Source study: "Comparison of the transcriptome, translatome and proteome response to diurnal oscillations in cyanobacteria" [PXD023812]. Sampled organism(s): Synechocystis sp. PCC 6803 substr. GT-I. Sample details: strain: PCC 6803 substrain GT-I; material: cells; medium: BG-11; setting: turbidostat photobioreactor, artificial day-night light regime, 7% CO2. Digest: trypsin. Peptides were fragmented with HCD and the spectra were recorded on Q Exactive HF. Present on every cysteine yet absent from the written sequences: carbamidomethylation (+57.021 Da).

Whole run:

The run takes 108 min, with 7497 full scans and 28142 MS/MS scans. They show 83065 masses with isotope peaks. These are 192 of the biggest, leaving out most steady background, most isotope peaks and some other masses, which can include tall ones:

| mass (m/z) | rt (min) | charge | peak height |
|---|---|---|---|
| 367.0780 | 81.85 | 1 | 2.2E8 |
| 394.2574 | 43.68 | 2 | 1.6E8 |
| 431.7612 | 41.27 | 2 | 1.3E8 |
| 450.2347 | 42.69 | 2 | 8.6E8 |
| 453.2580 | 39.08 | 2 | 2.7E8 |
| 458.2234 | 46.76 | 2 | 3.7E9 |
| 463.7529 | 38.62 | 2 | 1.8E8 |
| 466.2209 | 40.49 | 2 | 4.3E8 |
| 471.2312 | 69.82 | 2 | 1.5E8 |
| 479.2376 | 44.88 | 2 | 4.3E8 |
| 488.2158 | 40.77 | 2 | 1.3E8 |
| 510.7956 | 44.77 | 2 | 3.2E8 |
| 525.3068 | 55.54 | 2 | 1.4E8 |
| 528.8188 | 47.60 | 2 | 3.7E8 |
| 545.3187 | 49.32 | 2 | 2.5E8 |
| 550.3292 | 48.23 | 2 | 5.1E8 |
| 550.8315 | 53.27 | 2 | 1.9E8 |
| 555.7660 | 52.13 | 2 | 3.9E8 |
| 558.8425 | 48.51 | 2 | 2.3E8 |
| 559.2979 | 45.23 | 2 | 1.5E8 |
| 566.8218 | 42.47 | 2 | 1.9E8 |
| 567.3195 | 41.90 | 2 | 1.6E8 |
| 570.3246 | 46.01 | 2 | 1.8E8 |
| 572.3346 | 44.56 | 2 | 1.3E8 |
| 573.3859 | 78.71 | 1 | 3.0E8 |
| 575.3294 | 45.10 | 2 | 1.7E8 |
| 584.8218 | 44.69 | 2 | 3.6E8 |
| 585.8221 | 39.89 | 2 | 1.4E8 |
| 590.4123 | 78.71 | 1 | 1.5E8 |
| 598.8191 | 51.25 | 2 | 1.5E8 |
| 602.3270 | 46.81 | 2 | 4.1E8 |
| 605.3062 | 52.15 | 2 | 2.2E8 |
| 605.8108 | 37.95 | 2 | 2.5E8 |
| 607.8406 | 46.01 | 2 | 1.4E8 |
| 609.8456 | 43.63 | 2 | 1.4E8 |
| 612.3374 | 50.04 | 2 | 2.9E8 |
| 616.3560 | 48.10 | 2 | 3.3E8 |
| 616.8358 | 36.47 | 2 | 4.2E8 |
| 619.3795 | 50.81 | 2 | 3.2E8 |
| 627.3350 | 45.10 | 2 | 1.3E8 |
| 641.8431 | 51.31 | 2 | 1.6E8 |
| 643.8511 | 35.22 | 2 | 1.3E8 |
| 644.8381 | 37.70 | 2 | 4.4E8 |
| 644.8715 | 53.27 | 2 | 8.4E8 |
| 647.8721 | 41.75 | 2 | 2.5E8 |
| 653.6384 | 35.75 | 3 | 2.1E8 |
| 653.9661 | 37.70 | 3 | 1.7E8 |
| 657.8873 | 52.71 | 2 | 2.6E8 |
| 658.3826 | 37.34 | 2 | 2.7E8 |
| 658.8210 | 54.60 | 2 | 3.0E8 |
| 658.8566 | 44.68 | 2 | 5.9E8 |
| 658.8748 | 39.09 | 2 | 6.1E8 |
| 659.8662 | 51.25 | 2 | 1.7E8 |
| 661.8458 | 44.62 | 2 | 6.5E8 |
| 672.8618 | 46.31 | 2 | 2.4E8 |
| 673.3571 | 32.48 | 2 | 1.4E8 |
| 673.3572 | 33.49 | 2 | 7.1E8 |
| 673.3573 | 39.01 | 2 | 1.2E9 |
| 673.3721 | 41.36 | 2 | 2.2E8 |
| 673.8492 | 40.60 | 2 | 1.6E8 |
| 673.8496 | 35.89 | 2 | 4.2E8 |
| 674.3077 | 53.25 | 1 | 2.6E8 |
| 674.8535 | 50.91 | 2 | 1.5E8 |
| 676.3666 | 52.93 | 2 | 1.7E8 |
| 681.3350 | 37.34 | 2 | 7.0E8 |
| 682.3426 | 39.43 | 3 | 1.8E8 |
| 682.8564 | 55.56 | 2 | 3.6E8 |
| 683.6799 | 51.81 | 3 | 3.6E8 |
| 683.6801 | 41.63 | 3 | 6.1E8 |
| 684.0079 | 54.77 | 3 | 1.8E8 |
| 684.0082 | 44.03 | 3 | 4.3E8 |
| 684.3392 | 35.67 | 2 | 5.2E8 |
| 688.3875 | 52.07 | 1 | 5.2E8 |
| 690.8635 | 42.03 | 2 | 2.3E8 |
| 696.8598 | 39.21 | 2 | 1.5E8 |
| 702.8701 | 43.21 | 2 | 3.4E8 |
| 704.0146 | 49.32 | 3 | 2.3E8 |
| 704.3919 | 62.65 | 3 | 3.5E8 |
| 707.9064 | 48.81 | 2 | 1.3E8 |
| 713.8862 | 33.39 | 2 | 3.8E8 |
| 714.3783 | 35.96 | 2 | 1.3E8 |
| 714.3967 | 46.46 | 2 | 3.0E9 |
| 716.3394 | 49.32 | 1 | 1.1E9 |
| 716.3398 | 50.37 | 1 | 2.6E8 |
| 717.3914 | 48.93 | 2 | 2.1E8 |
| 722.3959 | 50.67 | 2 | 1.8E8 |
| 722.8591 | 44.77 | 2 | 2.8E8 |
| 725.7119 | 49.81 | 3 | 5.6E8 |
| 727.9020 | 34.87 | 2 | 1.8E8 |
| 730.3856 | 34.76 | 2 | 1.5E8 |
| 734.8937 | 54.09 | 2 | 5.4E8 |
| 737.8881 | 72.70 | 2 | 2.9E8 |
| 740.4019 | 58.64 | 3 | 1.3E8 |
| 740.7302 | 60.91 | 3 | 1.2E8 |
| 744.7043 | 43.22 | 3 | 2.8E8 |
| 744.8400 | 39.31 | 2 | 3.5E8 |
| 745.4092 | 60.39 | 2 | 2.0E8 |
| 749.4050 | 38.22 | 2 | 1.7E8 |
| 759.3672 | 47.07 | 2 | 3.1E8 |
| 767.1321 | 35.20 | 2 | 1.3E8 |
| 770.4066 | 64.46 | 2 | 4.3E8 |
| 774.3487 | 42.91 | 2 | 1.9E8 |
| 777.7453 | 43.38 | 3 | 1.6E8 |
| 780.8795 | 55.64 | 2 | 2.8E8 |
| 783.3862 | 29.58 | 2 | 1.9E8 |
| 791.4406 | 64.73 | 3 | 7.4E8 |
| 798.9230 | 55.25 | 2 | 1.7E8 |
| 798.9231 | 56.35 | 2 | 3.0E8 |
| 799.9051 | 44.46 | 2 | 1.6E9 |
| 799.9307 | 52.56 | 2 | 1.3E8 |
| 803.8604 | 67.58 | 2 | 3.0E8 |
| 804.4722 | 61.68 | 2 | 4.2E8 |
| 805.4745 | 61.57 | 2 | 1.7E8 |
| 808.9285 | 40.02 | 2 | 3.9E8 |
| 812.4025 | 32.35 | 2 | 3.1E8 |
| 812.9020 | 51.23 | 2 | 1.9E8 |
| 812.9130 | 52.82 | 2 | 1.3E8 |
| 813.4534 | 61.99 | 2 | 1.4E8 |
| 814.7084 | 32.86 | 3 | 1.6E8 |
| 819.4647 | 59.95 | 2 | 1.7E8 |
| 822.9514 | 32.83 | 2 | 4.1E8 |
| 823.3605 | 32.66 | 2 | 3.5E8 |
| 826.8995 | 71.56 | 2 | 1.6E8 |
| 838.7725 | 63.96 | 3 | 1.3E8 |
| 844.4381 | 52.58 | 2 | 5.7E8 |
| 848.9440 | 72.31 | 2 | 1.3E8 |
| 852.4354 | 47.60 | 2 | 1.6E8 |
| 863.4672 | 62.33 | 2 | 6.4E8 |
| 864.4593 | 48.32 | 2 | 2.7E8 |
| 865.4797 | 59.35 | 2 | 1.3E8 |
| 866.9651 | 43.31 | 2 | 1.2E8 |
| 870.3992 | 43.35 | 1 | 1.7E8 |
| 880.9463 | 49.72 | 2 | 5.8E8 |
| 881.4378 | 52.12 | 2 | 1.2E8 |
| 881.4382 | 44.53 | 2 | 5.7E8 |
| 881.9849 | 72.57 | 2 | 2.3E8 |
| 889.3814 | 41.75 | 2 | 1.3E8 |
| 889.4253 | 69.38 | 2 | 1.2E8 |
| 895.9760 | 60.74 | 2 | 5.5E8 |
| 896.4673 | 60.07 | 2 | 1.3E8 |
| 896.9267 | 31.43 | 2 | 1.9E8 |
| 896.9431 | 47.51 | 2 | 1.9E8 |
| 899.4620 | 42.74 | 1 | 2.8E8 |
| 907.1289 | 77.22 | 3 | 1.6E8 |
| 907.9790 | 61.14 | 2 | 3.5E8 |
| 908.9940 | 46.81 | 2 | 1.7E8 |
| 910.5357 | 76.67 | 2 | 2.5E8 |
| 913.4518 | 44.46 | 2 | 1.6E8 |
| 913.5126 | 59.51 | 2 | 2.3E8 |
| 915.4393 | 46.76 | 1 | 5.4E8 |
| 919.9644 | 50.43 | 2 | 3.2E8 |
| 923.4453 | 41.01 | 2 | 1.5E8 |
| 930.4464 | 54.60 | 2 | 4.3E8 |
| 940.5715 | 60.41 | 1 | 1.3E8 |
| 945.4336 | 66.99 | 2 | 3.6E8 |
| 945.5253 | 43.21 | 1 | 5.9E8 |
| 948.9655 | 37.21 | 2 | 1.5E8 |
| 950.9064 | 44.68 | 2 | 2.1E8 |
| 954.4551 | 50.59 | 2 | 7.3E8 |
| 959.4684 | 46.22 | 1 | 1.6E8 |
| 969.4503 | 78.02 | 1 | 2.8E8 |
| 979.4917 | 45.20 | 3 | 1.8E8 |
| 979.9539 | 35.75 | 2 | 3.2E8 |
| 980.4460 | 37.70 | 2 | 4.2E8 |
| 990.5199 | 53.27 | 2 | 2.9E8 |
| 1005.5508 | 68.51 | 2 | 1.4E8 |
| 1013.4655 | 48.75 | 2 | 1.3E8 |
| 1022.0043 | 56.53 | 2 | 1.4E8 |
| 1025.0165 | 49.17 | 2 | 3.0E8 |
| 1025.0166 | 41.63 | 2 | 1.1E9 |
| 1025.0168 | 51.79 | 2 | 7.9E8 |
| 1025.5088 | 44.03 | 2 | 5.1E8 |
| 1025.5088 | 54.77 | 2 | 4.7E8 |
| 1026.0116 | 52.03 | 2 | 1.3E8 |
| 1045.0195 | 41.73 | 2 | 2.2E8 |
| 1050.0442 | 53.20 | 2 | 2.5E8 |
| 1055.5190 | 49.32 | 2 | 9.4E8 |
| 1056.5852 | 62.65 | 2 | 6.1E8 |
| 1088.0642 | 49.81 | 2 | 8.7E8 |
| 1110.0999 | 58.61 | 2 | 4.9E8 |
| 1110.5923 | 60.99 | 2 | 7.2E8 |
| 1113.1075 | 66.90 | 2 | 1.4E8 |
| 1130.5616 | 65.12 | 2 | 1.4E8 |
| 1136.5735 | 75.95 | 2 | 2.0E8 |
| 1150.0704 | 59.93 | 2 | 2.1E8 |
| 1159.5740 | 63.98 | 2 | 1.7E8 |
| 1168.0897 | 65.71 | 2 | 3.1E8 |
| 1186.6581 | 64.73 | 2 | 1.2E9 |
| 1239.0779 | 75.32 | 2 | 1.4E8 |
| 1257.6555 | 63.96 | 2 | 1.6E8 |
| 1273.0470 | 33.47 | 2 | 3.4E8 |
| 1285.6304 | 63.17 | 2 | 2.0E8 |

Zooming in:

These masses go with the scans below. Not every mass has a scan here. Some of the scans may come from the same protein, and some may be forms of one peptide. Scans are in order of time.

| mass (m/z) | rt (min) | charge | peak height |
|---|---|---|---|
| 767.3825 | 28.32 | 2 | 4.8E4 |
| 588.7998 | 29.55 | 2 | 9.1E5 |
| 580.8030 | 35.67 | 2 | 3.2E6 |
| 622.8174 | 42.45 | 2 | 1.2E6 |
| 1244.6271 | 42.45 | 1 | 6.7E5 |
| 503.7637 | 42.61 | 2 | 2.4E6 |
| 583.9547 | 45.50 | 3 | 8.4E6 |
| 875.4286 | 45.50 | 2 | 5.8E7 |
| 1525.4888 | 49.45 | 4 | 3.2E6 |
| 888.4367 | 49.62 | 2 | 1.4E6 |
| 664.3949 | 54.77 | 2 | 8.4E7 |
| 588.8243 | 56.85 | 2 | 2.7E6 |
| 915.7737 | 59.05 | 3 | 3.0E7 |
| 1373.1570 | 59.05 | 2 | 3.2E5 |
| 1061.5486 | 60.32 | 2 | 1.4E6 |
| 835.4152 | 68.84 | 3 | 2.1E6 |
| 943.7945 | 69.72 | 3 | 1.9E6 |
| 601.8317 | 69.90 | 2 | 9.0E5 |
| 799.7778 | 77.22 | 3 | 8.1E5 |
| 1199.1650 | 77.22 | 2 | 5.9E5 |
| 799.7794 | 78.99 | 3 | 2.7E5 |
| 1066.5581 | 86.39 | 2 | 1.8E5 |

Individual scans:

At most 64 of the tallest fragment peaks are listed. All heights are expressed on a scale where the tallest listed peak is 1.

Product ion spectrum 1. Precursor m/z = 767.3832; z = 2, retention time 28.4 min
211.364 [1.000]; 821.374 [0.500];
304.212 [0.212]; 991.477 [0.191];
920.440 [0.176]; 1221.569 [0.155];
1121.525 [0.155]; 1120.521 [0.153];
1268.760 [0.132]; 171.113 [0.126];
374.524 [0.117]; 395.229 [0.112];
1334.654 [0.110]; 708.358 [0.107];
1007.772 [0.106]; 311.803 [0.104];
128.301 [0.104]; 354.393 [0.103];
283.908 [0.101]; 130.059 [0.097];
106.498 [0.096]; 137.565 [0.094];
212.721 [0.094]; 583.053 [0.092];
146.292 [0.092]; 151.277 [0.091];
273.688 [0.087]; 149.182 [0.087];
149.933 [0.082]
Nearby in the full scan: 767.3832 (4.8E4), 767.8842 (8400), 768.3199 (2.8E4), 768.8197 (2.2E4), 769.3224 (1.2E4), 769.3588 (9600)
First choice: unknown

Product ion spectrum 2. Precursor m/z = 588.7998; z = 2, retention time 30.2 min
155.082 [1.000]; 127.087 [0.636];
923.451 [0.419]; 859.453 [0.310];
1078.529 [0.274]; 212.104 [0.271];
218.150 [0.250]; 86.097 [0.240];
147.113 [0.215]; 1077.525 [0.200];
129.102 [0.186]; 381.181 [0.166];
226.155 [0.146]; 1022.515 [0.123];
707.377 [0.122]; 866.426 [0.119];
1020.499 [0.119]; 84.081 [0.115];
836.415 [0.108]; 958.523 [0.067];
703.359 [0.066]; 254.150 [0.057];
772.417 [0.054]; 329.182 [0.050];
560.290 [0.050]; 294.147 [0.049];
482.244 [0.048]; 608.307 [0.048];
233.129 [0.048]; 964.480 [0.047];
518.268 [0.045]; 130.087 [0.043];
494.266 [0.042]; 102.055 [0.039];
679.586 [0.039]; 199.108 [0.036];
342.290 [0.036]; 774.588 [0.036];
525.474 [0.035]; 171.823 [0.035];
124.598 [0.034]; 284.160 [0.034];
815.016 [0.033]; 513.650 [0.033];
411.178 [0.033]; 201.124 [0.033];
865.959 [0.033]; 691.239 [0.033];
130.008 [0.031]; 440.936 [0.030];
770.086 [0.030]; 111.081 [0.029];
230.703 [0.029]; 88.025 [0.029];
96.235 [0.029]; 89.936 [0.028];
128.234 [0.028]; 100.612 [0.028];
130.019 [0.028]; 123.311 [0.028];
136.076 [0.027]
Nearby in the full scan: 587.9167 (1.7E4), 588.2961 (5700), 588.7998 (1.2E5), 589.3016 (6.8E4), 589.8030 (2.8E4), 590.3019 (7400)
First choice: GPVSEVNLSM(+15.99)K
Confidence: 0.99
From: Carboxysome shell protein CcmK3 (ccmK3, P73406)
Fragment matches: 147.113 = y1 +K; 294.147 = y2 +M(+15.99); 381.181 = y3 +S; 494.266 = y4 +L; 608.307 = y5 +N; 707.377 = y6 +V; 836.415 = y7 +E; 923.451 = y8 +S; 1022.515 = y9 +V; 560.290 = y10 2+ +P; 155.082 = b2 +GP; 254.150 = b3 +V; 129.102 = y1-H2O; 130.087 = y1-NH3; 772.417 = y7-CH4SO; 859.453 = y8-CH4SO; 958.523 = y9-CH4SO; 866.426 = b9-NH3; 127.087 = a2; 226.155 = a3; 201.124 = int(LS); 284.160 = int(PVS); 84.081 = imm(K-NH3); 86.097 = imm(L/I); 102.055 = imm(E)

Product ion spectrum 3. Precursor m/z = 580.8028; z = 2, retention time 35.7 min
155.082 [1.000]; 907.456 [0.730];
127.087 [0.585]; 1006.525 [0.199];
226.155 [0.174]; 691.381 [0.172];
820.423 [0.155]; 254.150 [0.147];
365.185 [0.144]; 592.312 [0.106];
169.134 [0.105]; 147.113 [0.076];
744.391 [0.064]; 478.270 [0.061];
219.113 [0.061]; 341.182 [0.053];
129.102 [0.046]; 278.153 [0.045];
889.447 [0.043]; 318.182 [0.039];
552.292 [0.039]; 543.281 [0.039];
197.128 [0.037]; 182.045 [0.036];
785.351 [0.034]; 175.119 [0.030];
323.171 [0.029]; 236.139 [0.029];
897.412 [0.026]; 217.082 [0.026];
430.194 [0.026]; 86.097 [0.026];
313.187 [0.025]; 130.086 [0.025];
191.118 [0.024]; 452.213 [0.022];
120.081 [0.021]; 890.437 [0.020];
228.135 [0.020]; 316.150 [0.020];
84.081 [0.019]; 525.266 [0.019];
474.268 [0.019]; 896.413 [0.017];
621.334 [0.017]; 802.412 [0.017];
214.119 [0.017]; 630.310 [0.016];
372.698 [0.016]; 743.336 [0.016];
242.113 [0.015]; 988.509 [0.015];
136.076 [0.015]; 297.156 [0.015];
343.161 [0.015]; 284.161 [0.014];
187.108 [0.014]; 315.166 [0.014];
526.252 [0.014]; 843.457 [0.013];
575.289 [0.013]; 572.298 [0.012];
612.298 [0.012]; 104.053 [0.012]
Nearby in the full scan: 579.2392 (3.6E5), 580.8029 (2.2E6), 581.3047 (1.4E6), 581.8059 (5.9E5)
Relative to scan 2, the neutral mass is about 15.99 Da lighter. Shared peaks include scan 2's b2, b3 and y1. Moved by the same mass: scan 2's y2 to 278.153, y3 to 365.185, y4 to 478.270, y5 to 592.312, y6 to 691.381.
First choice: GPVSEVNLSMK
Confidence: 0.99
From: Carboxysome shell protein CcmK3 (ccmK3, P73406)
Fragment matches: 147.113 = y1 +K; 278.153 = y2 +M; 365.185 = y3 +S; 478.270 = y4 +L; 592.312 = y5 +N; 691.381 = y6 +V; 820.423 = y7 +E; 907.456 = y8 +S; 1006.525 = y9 +V; 552.292 = y10 2+ +P; 155.082 = b2 +GP; 254.150 = b3 +V; 341.182 = b4 +S; 129.102 = y1-H2O; 130.086 = y1-NH3; 575.289 = y5-NH3; 802.412 = y7-H2O; 889.447 = y8-H2O; 890.437 = y8-NH3; 988.509 = y9-H2O; 236.139 = b3-H2O; 323.171 = b4-H2O; 452.213 = b5-H2O; 127.087 = a2; 226.155 = a3; 313.187 = a4; 169.134 = int(PV-CO); 187.108 = int(VS); 197.128 = int(PV); 214.119 = int(VN); 217.082 = int(SE); 228.135 = int(NL); 284.161 = int(PVS); 297.156 = int(NLS-H2O); 315.166 = int(NLS); 316.150 = int(VSE); 343.161 = int(EVN); 430.194 = int(SEVN); 84.081 = imm(K-NH3); 86.097 = imm(L/I); 104.053 = imm(M)

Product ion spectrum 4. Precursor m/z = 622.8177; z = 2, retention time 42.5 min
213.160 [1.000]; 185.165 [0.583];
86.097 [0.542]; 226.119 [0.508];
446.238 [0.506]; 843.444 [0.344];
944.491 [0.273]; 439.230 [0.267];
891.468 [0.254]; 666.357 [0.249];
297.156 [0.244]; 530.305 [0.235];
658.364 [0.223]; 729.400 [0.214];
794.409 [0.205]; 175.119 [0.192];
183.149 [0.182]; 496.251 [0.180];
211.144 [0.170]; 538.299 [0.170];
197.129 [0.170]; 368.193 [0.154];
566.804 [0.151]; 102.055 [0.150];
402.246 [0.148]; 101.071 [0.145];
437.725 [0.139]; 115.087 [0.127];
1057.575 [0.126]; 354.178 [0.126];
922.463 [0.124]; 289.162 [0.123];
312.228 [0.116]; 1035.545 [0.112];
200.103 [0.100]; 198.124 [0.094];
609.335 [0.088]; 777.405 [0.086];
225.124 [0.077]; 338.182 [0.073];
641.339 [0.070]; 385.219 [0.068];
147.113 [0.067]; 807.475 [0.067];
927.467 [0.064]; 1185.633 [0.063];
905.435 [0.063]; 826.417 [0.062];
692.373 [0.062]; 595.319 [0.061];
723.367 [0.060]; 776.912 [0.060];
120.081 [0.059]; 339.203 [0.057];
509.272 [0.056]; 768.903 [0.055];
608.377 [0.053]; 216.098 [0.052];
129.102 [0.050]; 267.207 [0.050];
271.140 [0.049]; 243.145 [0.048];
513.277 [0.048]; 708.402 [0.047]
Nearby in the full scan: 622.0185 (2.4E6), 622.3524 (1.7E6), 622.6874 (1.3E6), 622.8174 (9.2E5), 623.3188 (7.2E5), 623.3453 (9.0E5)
First choice: (-17.03)-QLEPQQVTYR
Confidence: 0.99
From: Slr0345 protein (slr0345, Q55636)
Fragment matches: 175.119 = y1 +R; 338.182 = y2 +Y; 439.230 = y3 +T; 538.299 = y4 +V; 666.357 = y5 +Q; 794.409 = y6 +Q; 891.468 = y7 +P; 446.238 = y7 2+; 225.124 = b2 +(-17.03)-QL; 437.725 = y7-NH3 2+; 197.129 = a2; 354.178 = int(PQQ); 86.097 = imm(L/I); 101.071 = imm(Q); 102.055 = imm(E)
Likely interfering peptide: VLVPQAAQLTNAQQLNR (3+), giving 213.160 = b2; 289.162 = y2; 312.228 = b3; 402.246 = y3; 530.305 = y4; 608.377 = b6; 658.364 = y5; 729.400 = y6; 807.475 = b8; 843.444 = y7; 944.491 = y8; 1057.575 = y9; 1185.633 = y10

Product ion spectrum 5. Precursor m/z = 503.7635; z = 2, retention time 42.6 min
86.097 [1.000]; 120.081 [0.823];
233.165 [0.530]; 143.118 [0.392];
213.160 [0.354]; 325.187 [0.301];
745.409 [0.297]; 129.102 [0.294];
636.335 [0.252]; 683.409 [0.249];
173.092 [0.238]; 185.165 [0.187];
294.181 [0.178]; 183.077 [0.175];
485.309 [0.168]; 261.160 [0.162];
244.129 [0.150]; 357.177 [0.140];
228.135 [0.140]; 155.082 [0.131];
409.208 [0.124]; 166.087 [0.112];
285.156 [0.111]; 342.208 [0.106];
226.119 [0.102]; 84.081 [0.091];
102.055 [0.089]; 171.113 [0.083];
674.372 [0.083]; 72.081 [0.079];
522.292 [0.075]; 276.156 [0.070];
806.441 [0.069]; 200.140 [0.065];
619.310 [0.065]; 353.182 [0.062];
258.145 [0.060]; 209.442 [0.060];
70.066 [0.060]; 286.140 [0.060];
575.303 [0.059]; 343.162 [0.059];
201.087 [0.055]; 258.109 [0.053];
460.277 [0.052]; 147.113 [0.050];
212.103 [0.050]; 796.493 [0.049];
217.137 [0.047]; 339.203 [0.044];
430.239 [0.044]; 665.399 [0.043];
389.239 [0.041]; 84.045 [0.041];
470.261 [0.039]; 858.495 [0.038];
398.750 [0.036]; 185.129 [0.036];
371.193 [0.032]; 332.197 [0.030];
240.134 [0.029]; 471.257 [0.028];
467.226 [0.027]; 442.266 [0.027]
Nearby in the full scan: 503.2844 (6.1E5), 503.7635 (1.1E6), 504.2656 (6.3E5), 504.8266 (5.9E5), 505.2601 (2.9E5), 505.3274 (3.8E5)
First choice: EAGINLN(+0.98)KF
Confidence: 0.99
From: Large ribosomal subunit protein bL28 (rpmB, P72851)
Fragment matches: 166.087 = y1 +F; 294.181 = y2 +K; 409.208 = y3 +N(+0.98); 522.292 = y4 +L; 636.335 = y5 +N; 806.441 = y7 +GI; 201.087 = b2 +EA; 258.109 = b3 +G; 371.193 = b4 +I; 619.310 = y5-NH3; 183.077 = b2-H2O; 353.182 = b4-H2O; 467.226 = b5-H2O; 102.055 = a1; 173.092 = a2; 285.156 = int(GIN); 343.162 = int(NLN(+0.98)); 471.257 = int(NLN(+0.98)K); 84.045 = imm(E-H2O); 84.081 = imm(K-NH3); 86.097 = imm(L/I); 120.081 = imm(F)

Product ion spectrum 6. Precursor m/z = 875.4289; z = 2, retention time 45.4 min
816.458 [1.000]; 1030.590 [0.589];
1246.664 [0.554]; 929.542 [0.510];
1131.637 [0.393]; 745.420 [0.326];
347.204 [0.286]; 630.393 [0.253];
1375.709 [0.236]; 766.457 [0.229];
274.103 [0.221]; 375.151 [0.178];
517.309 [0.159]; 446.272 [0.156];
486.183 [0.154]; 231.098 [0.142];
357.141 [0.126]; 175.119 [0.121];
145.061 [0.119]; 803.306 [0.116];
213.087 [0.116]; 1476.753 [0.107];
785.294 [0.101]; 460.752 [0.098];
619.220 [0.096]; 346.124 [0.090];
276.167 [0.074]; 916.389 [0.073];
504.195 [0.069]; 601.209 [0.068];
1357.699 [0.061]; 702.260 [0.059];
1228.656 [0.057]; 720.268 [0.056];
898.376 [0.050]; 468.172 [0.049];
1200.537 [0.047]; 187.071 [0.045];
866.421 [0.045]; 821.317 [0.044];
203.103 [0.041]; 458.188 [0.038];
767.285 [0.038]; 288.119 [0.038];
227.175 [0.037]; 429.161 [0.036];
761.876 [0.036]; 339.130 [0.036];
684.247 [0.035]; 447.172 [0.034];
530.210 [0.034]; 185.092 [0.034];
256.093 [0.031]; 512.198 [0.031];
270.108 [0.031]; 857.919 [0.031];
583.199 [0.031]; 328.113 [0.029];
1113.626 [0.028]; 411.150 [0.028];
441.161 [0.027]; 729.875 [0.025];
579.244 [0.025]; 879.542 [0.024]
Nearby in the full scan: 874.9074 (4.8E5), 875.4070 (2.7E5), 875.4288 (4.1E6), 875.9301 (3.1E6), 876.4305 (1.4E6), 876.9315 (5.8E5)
First choice: SGETEDTTIADLAVATR
Confidence: 0.99
From: Enolase (eno, P77972)
Fragment matches: 175.119 = y1 +R; 276.167 = y2 +T; 347.204 = y3 +A; 446.272 = y4 +V; 517.309 = y5 +A; 630.393 = y6 +L; 745.420 = y7 +D; 816.458 = y8 +A; 929.542 = y9 +I; 1030.590 = y10 +T; 1131.637 = y11 +T; 1246.664 = y12 +D; 1375.709 = y13 +E; 1476.753 = y14 +T; 145.061 = b2 +SG; 274.103 = b3 +E; 375.151 = b4 +T; 504.195 = b5 +E; 619.220 = b6 +D; 720.268 = b7 +T; 821.317 = b8 +T; 1113.626 = y11-H2O; 1228.656 = y12-H2O; 1357.699 = y13-H2O; 729.875 = y14-H2O 2+; 256.093 = b3-H2O; 357.141 = b4-H2O; 486.183 = b5-H2O; 601.209 = b6-H2O; 702.260 = b7-H2O; 803.306 = b8-H2O; 916.389 = b9-H2O; 866.421 = p-H2O 2+; 185.092 = int(TT-H2O); 187.071 = int(GE); 203.103 = int(TT); 213.087 = int(ET-H2O); 231.098 = int(ET); 270.108 = int(GET-H2O); 288.119 = int(GET); 328.113 = int(TED-H2O); 346.124 = int(TED); 447.172 = int(TEDT)

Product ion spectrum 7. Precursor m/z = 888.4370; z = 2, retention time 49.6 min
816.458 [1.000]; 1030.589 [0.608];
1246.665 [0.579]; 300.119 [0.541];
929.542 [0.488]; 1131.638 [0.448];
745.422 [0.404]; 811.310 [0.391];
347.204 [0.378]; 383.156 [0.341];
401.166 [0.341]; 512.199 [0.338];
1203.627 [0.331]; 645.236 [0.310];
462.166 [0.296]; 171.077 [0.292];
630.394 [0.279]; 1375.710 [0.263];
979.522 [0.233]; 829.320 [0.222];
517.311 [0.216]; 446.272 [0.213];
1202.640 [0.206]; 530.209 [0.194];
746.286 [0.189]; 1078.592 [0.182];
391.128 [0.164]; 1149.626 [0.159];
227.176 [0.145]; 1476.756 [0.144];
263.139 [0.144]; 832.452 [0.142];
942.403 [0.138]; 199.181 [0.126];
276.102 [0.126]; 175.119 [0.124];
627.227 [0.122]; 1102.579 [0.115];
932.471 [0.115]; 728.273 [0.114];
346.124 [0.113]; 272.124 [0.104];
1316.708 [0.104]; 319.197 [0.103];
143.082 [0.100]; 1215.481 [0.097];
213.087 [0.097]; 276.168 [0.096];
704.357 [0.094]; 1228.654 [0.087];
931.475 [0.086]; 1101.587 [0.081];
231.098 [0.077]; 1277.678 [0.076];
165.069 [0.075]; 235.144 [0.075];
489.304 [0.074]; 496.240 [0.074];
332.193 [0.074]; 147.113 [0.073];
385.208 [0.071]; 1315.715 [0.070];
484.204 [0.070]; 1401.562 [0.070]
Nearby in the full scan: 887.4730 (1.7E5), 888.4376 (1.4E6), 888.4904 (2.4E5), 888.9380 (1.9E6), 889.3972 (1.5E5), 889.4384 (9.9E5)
Against scan 6, the neutral mass is about 26.02 Da heavier. The peaks in common include that scan's y7, y8, y9, y10, y11, y12, y13 and y14. Moved by the same mass: scan 6's b2 to 171.077, b3 to 300.119, b4 to 401.166, b5 to 530.209, b6 to 645.236.
First choice: (+26.02)-SGETEDTTIADLAVATR
Confidence: 0.85
From: Enolase (eno, P77972)
Fragment matches: 175.119 = y1 +R; 276.168 = y2 +T; 347.204 = y3 +A; 446.272 = y4 +V; 517.311 = y5 +A; 630.394 = y6 +L; 745.422 = y7 +D; 816.458 = y8 +A; 929.542 = y9 +I; 1030.589 = y10 +T; 1131.638 = y11 +T; 1246.665 = y12 +D; 1375.710 = y13 +E; 1476.756 = y14 +T; 171.077 = b2 +(+26.02)-SG; 300.119 = b3 +E; 401.166 = b4 +T; 530.209 = b5 +E; 645.236 = b6 +D; 746.286 = b7 +T; 1228.654 = y12-H2O; 383.156 = b4-H2O; 512.199 = b5-H2O; 627.227 = b6-H2O; 728.273 = b7-H2O; 829.320 = b8-H2O; 942.403 = b9-H2O; 143.082 = a2; 272.124 = a3; 213.087 = int(ET-H2O); 231.098 = int(ET); 346.124 = int(TED)

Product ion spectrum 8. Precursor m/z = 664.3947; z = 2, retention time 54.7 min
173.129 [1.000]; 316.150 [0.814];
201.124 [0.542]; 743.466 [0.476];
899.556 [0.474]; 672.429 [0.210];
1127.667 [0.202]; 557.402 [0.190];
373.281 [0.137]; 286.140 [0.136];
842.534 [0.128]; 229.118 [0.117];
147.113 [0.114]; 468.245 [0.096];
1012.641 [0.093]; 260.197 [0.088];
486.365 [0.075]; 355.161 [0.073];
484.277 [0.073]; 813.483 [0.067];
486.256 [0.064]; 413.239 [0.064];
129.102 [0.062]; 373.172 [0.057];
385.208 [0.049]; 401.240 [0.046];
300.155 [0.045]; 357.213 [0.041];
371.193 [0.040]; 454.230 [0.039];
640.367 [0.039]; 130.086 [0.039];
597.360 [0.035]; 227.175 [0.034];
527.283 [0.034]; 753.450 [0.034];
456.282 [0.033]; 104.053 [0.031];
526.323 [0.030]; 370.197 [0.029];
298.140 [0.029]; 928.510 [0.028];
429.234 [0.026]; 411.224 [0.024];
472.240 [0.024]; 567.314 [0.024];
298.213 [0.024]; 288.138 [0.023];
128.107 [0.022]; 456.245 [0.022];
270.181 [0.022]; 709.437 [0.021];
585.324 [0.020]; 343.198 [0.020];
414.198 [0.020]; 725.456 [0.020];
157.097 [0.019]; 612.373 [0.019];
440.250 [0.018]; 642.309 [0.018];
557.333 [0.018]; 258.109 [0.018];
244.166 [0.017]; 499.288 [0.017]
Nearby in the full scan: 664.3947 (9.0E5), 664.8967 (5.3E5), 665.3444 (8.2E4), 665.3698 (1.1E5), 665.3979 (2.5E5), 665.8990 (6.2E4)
First choice: SIDLGVAN(+0.98)AILIK
Confidence: 0.99
From: Enolase (eno, P77972)
Fragment matches: 147.113 = y1 +K; 260.197 = y2 +I; 373.281 = y3 +L; 486.365 = y4 +I; 557.402 = y5 +A; 672.429 = y6 +N(+0.98); 743.466 = y7 +A; 842.534 = y8 +V; 899.556 = y9 +G; 1012.641 = y10 +L; 1127.667 = y11 +D; 201.124 = b2 +SI; 316.150 = b3 +D; 429.234 = b4 +L; 486.256 = b5 +G; 585.324 = b6 +V; 129.102 = y1-H2O; 130.086 = y1-NH3; 298.140 = b3-H2O; 411.224 = b4-H2O; 468.245 = b5-H2O; 567.314 = b6-H2O; 173.129 = a2; 401.240 = a4; 557.333 = a6; 157.097 = int(GV); 227.175 = int(IL); 229.118 = int(ID); 258.109 = int(AN(+0.98)A); 270.181 = int(LGV); 286.140 = int(DLG); 298.213 = int(AIL); 300.155 = int(N(+0.98)AI); 371.193 = int(AN(+0.98)AI); 385.208 = int(DLGV); 413.239 = int(N(+0.98)AIL)

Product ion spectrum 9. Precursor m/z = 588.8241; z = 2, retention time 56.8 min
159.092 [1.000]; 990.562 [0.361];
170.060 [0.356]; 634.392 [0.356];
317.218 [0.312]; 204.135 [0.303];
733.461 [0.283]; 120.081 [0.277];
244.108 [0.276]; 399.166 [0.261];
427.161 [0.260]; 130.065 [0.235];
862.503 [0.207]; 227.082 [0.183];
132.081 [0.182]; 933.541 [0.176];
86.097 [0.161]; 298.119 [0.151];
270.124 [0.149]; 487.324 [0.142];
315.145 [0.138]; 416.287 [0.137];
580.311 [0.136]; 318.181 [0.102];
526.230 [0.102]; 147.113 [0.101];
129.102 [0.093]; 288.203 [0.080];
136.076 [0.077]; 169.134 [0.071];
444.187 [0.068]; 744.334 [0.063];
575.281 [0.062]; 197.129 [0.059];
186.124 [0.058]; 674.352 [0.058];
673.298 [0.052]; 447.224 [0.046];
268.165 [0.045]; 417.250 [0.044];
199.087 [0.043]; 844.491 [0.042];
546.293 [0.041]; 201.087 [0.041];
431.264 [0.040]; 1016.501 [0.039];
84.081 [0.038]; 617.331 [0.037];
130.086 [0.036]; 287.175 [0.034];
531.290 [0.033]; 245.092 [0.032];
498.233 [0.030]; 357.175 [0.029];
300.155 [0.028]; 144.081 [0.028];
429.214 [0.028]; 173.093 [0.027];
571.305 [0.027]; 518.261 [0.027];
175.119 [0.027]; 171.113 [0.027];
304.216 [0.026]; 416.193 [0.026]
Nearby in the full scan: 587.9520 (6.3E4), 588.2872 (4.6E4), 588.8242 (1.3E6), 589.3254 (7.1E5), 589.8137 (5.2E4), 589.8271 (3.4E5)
First choice: WGAEVFAVLGK
Confidence: 0.99
From: Enolase (eno, P77972)
Fragment matches: 147.113 = y1 +K; 204.135 = y2 +G; 317.218 = y3 +L; 416.287 = y4 +V; 487.324 = y5 +A; 634.392 = y6 +F; 733.461 = y7 +V; 862.503 = y8 +E; 933.541 = y9 +A; 990.562 = y10 +G; 244.108 = b2 +WG; 315.145 = b3 +A; 444.187 = b4 +E; 129.102 = y1-H2O; 130.086 = y1-NH3; 186.124 = y2-H2O; 844.491 = y8-H2O; 416.193 = a4; 580.311 = p-NH3 2+; 171.113 = int(AV); 173.093 = int(AE-CO); 201.087 = int(AE); 300.155 = int(AEV); 318.181 = int(VFA); 357.175 = int(GAEV); 417.250 = int(VFAV); 431.264 = int(FAVL); 447.224 = int(AEVF); 84.081 = imm(K-NH3); 86.097 = imm(L/I); 120.081 = imm(F); 159.092 = imm(W)

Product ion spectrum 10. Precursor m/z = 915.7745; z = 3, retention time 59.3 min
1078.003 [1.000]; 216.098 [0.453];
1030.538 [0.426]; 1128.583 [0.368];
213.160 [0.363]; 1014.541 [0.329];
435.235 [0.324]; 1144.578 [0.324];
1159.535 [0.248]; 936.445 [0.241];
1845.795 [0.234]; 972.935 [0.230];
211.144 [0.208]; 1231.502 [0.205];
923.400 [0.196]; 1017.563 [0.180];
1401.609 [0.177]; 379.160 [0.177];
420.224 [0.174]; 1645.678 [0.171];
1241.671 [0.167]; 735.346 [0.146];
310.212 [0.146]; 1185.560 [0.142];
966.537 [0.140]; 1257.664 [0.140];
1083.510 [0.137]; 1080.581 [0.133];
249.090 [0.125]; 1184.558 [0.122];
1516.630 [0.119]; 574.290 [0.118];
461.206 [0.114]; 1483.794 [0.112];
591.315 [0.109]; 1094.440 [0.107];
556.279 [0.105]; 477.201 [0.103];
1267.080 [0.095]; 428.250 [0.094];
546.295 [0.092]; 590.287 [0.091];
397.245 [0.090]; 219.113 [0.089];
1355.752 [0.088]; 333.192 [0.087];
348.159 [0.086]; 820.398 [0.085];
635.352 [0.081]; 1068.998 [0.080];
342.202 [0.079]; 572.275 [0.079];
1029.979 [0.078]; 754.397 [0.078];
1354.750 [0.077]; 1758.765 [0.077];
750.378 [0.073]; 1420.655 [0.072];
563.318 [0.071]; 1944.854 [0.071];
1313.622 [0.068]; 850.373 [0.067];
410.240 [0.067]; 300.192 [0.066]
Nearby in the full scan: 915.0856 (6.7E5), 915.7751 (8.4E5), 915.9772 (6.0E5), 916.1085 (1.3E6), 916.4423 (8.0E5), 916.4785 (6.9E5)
First choice: LVSQYPIVSIEDGLHEDDWESWK
Confidence: 0.99
From: Enolase (eno, P77972)
Fragment matches: 333.192 = y2 +WK; 420.224 = y3 +S; 735.346 = y5 +WE; 850.373 = y6 +D; 1094.440 = y8 +ED; 1231.502 = y9 +H; 1401.609 = y11 +GL; 1516.630 = y12 +D; 1645.678 = y13 +E; 1758.765 = y14 +I; 1845.795 = y15 +S; 923.400 = y15 2+; 1944.854 = y16 +V; 972.935 = y16 2+; 1078.003 = y18 2+ +PI; 1159.535 = y19 2+ +Y; 1267.080 = y21 2+ +SQ; 213.160 = b2 +LV; 300.192 = b3 +S; 428.250 = b4 +Q; 591.315 = b5 +Y; 1068.998 = y18-H2O 2+; 410.240 = b4-H2O; 574.290 = b5-NH3; 563.318 = a5; 211.144 = int(PI); 216.098 = int(SQ); 310.212 = int(PIV); 379.160 = int(SQY); 397.245 = int(PIVS)

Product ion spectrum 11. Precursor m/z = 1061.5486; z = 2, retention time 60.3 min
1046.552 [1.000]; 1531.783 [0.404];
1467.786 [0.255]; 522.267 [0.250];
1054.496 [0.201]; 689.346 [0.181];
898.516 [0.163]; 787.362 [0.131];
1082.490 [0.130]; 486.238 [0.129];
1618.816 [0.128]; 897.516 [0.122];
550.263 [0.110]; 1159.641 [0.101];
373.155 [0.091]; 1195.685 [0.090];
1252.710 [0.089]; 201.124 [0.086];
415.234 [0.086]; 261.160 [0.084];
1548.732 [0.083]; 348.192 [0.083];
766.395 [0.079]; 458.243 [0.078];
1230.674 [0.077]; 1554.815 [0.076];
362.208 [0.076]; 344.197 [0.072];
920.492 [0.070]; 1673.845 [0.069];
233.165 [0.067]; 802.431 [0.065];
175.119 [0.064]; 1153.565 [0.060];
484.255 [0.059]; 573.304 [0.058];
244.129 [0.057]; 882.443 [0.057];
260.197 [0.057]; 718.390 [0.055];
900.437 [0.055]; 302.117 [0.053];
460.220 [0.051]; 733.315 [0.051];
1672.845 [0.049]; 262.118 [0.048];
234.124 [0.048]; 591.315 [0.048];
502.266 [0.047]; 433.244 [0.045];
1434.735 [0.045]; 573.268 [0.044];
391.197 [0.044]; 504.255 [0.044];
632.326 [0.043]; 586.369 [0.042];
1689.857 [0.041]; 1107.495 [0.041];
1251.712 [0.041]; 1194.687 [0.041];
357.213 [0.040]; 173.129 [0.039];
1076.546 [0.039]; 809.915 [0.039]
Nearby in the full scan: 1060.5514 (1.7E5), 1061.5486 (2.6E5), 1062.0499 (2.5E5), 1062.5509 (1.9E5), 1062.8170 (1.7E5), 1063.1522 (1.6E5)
First choice: FLTAASPGM(+15.99)AIPFLGGAEDIK
Confidence: 0.99
From: Hydroperoxy fatty acid reductase gpx1 (gpx1, P74250)
Fragment matches: 260.197 = y2 +IK; 632.326 = y6; 689.346 = y7 +G; 802.431 = y8 +L; 1046.552 = y10 +PF; 1159.641 = y11 +I; 1230.674 = y12 +A; 1434.735 = y14 +GM(+15.99); 1531.783 = y15 +P; 766.395 = y15 2+; 809.915 = y16 2+ +S; 1689.857 = y17 +A; 261.160 = b2 +FL; 362.208 = b3 +T; 433.244 = b4 +A; 591.315 = b6 +AS; 1076.546 = b11; 357.213 = y3-H2O; 1467.786 = y15-CH4SO; 1554.815 = y16-CH4SO; 344.197 = b3-H2O; 415.234 = b4-H2O; 573.304 = b6-H2O; 233.165 = a2; 244.129 = int(TAA); 302.117 = int(PGM(+15.99)); 373.155 = int(PGM(+15.99)A); 486.238 = int(PGM(+15.99)AI)

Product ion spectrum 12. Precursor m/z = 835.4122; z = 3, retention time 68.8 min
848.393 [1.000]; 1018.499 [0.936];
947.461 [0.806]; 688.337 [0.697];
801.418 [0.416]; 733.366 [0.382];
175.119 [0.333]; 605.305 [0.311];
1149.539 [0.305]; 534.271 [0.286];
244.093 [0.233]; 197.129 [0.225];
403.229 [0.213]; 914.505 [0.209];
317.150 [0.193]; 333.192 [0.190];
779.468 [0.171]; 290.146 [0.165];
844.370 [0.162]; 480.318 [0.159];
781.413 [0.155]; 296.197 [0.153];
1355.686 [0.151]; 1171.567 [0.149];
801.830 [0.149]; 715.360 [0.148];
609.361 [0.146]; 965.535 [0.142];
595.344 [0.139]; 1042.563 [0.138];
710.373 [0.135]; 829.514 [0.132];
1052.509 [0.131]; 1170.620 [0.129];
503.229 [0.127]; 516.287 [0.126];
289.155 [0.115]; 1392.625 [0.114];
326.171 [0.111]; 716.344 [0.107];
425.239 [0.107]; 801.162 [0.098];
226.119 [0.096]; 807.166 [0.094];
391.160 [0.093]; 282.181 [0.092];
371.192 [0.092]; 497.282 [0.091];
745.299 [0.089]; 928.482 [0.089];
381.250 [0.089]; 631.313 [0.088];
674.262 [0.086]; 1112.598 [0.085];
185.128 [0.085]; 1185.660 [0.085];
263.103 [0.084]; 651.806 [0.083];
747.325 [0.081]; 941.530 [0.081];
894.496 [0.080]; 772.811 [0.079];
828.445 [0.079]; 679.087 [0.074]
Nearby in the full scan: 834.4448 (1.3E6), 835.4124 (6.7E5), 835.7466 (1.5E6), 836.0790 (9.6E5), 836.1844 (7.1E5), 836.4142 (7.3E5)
First choice: IAPVVEGLDAFDQMAVDQAMIDR
Confidence: 0.99
From: Enolase (eno, P77972)
Fragment matches: 175.119 = y1 +R; 290.146 = y2 +D; 403.229 = y3 +I; 534.271 = y4 +M; 605.305 = y5 +A; 733.366 = y6 +Q; 848.393 = y7 +D; 947.461 = y8 +V; 1018.499 = y9 +A; 1149.539 = y10 +M; 1392.625 = y12 +DQ; 185.128 = b2 +IA; 282.181 = b3 +P; 381.250 = b4 +V; 480.318 = b5 +V; 609.361 = b6 +E; 779.468 = b8 +GL; 894.496 = b9 +D; 965.535 = b10 +A; 1112.598 = b11 +F; 1355.686 = b13 +DQ; 715.360 = y6-H2O; 716.344 = y6-NH3; 197.129 = int(PV); 244.093 = int(DQ); 263.103 = int(FD); 296.197 = int(PVV); 391.160 = int(FDQ); 425.239 = int(PVVE); 595.344 = int(PVVEGL)

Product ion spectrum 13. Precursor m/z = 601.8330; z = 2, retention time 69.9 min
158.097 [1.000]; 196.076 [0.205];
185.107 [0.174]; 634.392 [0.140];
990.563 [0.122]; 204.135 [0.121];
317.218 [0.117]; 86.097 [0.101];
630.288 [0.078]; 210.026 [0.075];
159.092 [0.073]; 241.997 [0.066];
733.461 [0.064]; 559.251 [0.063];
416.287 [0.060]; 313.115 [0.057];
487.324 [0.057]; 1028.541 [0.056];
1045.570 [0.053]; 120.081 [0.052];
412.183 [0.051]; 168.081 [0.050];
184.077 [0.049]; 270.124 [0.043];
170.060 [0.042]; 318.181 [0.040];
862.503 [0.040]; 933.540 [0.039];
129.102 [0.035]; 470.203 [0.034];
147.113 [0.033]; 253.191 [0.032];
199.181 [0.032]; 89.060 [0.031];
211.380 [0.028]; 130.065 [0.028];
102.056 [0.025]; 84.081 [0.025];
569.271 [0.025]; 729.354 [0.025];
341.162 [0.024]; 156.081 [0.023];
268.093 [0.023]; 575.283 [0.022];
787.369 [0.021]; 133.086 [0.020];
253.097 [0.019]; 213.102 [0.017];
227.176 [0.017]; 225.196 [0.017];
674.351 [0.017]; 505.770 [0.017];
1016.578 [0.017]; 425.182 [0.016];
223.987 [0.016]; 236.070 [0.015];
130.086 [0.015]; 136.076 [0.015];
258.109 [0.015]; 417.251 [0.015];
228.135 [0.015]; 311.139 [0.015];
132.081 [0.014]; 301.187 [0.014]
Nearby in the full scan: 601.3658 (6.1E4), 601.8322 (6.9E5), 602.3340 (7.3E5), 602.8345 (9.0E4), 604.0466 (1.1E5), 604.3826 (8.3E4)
Against scan 9, this peptide measures about 26.02 Da heavier. Shared peaks include scan 9's y3, y4, y5, y6, y7, y8, y9 and y10. Moved by the same mass: scan 9's b2 to 270.124, b3 to 341.162, b4 to 470.203.
First choice: (+26.02)-WGAEVFAVLGK
Confidence: 0.80
From: Enolase (eno, P77972), if the peptide is right
Fragment matches: 147.113 = y1 +K; 204.135 = y2 +G; 317.218 = y3 +L; 416.287 = y4 +V; 487.324 = y5 +A; 634.392 = y6 +F; 733.461 = y7 +V; 862.503 = y8 +E; 933.540 = y9 +A; 990.563 = y10 +G; 213.102 = b1 +(+26.02)-W; 270.124 = b2 +G; 341.162 = b3 +A; 470.203 = b4 +E; 569.271 = b5 +V; 129.102 = y1-H2O; 130.086 = y1-NH3; 185.107 = a1; 258.109 = int(GAE); 318.181 = int(VFA); 417.251 = int(VFAV); 84.081 = imm(K-NH3); 86.097 = imm(L/I); 102.056 = imm(E); 120.081 = imm(F); 159.092 = imm(W)

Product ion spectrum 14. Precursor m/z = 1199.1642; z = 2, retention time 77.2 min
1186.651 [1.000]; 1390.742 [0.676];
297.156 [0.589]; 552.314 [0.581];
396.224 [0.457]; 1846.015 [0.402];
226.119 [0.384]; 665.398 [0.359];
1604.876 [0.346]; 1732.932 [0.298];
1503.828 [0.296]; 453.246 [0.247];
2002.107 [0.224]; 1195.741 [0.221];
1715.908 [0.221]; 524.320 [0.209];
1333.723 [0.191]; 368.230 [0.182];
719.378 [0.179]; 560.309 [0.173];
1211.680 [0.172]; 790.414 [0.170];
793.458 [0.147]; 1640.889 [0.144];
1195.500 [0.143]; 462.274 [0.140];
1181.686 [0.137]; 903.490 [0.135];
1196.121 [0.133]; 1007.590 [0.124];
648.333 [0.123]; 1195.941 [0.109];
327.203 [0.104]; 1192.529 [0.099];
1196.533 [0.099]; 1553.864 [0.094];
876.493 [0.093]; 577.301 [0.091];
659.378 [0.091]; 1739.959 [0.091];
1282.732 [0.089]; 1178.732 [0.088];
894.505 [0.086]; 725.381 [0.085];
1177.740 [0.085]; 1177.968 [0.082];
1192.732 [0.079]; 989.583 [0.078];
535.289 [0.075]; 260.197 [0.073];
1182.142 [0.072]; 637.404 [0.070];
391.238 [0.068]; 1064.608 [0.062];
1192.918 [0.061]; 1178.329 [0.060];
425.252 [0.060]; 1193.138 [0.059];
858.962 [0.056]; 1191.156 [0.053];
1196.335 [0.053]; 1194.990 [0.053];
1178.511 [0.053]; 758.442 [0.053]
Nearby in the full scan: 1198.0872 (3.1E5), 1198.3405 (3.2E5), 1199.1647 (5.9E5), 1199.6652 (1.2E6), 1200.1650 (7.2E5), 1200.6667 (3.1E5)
First choice: PQAVGVIQTLGFPSVLAAADAMLK
Confidence: 0.99
From: Carboxysome shell protein CcmK3 (ccmK3, P73406)
Fragment matches: 260.197 = y2 +LK; 391.238 = y3 +M; 462.274 = y4 +A; 577.301 = y5 +D; 648.333 = y6 +A; 719.378 = y7 +A; 790.414 = y8 +A; 903.490 = y9 +L; 1186.651 = y12 +PSV; 1333.723 = y13 +F; 1390.742 = y14 +G; 1503.828 = y15 +L; 1604.876 = y16 +T; 1732.932 = y17 +Q; 1846.015 = y18 +I; 2002.107 = y20 +GV; 226.119 = b2 +PQ; 297.156 = b3 +A; 396.224 = b4 +V; 453.246 = b5 +G; 552.314 = b6 +V; 665.398 = b7 +I; 793.458 = b8 +Q; 894.505 = b9 +T; 1007.590 = b10 +L; 1064.608 = b11 +G; 1211.680 = b12 +F; 1715.908 = y17-NH3; 535.289 = b6-NH3; 876.493 = b9-H2O; 989.583 = b10-H2O; 368.230 = a4; 425.252 = a5; 524.320 = a6; 637.404 = a7; 327.203 = int(AVGV)

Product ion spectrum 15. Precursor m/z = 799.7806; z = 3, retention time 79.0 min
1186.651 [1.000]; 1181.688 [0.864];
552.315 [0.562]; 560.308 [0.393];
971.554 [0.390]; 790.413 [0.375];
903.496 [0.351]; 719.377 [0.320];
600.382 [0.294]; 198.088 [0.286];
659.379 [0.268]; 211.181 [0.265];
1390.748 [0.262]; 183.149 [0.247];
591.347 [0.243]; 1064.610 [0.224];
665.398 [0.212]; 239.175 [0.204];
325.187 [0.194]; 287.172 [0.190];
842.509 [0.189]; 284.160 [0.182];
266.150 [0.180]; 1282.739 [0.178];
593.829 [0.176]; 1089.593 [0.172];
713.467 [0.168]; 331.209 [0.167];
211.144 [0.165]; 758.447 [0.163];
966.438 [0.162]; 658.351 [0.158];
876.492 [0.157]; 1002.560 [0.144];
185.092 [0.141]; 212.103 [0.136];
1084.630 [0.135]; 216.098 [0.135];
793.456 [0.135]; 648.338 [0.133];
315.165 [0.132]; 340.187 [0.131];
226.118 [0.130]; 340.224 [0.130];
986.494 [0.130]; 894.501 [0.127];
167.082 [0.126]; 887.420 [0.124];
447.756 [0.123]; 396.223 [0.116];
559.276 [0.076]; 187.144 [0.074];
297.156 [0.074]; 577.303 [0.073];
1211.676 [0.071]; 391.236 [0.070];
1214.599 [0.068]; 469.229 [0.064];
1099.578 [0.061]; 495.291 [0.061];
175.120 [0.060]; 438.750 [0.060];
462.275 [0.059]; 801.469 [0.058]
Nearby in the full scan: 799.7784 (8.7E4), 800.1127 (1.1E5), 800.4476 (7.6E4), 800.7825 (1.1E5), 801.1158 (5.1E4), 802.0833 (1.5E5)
Same neutral mass as scan 14, in a different charge state, but 2 min later. The peaks in common include that scan's y4, y5, y6, y7, y8, y9, y12 and y14.
First choice: PQAVGVIQTLGFPSVLAAADAMLK
Confidence: 0.99
From: Carboxysome shell protein CcmK3 (ccmK3, P73406)
Fragment matches: 391.236 = y3 +MLK; 462.275 = y4 +A; 577.303 = y5 +D; 648.338 = y6 +A; 719.377 = y7 +A; 790.413 = y8 +A; 903.496 = y9 +L; 1002.560 = y10 +V; 1089.593 = y11 +S; 1186.651 = y12 +P; 593.829 = y12 2+; 1390.748 = y14 +GF; 226.118 = b2 +PQ; 297.156 = b3 +A; 396.223 = b4 +V; 552.315 = b6 +GV; 665.398 = b7 +I; 793.456 = b8 +Q; 894.501 = b9 +T; 1064.610 = b11 +LG; 1211.676 = b12 +F; 658.351 = y13-H2O 2+; 876.492 = b9-H2O; 167.082 = int(PS-H2O); 185.092 = int(PS); 266.150 = int(PSV-H2O); 284.160 = int(PSV)

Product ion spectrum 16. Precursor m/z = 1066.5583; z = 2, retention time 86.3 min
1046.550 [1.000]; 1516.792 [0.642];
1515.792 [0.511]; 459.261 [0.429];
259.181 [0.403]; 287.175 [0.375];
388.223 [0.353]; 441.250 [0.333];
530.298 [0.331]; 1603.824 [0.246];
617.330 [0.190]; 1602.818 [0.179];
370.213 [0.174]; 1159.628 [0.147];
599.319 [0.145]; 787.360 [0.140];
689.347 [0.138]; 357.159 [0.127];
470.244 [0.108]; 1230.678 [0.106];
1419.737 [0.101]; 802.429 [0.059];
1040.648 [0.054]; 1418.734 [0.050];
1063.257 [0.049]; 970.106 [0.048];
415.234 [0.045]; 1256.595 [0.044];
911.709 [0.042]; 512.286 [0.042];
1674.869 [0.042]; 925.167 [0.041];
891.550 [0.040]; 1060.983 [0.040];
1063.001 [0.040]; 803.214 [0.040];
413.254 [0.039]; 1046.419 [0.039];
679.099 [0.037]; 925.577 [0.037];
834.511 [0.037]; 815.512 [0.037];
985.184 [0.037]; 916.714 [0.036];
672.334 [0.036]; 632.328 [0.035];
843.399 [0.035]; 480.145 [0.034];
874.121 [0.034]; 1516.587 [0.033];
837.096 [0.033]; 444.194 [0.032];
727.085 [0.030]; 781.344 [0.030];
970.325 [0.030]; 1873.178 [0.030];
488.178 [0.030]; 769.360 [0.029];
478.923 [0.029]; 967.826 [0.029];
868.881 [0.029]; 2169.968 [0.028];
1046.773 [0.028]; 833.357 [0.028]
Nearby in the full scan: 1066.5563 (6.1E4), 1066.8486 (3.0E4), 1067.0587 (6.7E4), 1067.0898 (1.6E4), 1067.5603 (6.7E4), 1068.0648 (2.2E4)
Against scan 11, this peptide measures about 10.02 Da heavier. Shared peaks include that scan's y6, y7, y8, y10, y11 and y12.
First choice: (+26.02)-FLTAASPGMAIPFLGGAEDIK
Confidence: 0.90
From: Hydroperoxy fatty acid reductase gpx1 (gpx1, P74250)
Fragment matches: 632.328 = y6; 689.347 = y7 +G; 802.429 = y8 +L; 1046.550 = y10 +PF; 1159.628 = y11 +I; 1230.678 = y12 +A; 1418.734 = y14 +GM; 1515.792 = y15 +P; 1602.818 = y16 +S; 287.175 = b2 +(+26.02)-FL; 388.223 = b3 +T; 459.261 = b4 +A; 530.298 = b5 +A; 617.330 = b6 +S; 370.213 = b3-H2O; 441.250 = b4-H2O; 512.286 = b5-H2O; 599.319 = b6-H2O; 259.181 = a2; 357.159 = int(PGMA); 415.234 = int(PFLG); 470.244 = int(PGMAI); 1516.792 = y15 M+1; 1603.824 = y16 M+1

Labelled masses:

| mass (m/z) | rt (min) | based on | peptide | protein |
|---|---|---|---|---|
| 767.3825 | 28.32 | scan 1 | no label | - |
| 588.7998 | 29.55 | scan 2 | GPVSEVNLSM(+15.99)K | ccmK3 |
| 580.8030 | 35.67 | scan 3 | GPVSEVNLSMK | ccmK3 |
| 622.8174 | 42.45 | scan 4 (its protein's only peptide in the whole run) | (-17.03)-QLEPQQVTYR | Slr0345 protein (Q55636) (rests on one peptide) |
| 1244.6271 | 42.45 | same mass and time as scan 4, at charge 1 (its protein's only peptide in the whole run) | (-17.03)-QLEPQQVTYR | Slr0345 protein (Q55636) (rests on one peptide) |
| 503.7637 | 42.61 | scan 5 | EAGINLN(+0.98)KF | rpmB |
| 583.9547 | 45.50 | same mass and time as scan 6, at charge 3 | SGETEDTTIADLAVATR | eno |
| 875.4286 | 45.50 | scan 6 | SGETEDTTIADLAVATR | eno |
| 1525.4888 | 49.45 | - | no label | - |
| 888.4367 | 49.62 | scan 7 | (+26.02)-SGETEDTTIADLAVATR | eno |
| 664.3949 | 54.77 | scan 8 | SIDLGVAN(+0.98)AILIK | eno |
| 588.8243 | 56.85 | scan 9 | WGAEVFAVLGK | eno |
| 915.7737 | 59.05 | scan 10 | LVSQYPIVSIEDGLHEDDWESWK | eno |
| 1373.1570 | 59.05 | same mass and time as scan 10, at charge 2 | LVSQYPIVSIEDGLHEDDWESWK | eno |
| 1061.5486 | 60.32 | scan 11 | FLTAASPGM(+15.99)AIPFLGGAEDIK | gpx1 |
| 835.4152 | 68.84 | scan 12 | IAPVVEGLDAFDQMAVDQAMIDR | eno |
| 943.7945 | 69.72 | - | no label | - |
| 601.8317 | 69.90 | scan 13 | (+26.02)-WGAEVFAVLGK (uncertain) | eno, if the peptide is right |
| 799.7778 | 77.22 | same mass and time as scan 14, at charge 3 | PQAVGVIQTLGFPSVLAAADAMLK | ccmK3 |
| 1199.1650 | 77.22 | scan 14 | PQAVGVIQTLGFPSVLAAADAMLK | ccmK3 |
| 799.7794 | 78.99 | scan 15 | PQAVGVIQTLGFPSVLAAADAMLK | ccmK3 |
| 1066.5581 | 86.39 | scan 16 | (+26.02)-FLTAASPGMAIPFLGGAEDIK | gpx1 |

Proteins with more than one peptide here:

- Scans 2, 3, 14 and 15: 2 peptides of Carboxysome shell protein CcmK3 (ccmK3, P73406). These scans cover residues 2-25 and 48-58 of its 103 residues.
- Scans 6, 7, 8, 9, 10 and 12: 5 peptides of Enolase (eno, P77972). These scans cover residues 80-102, 186-196, 279-301, 329-341 and 371-387 of its 432 residues. Scan 13 may belong here too.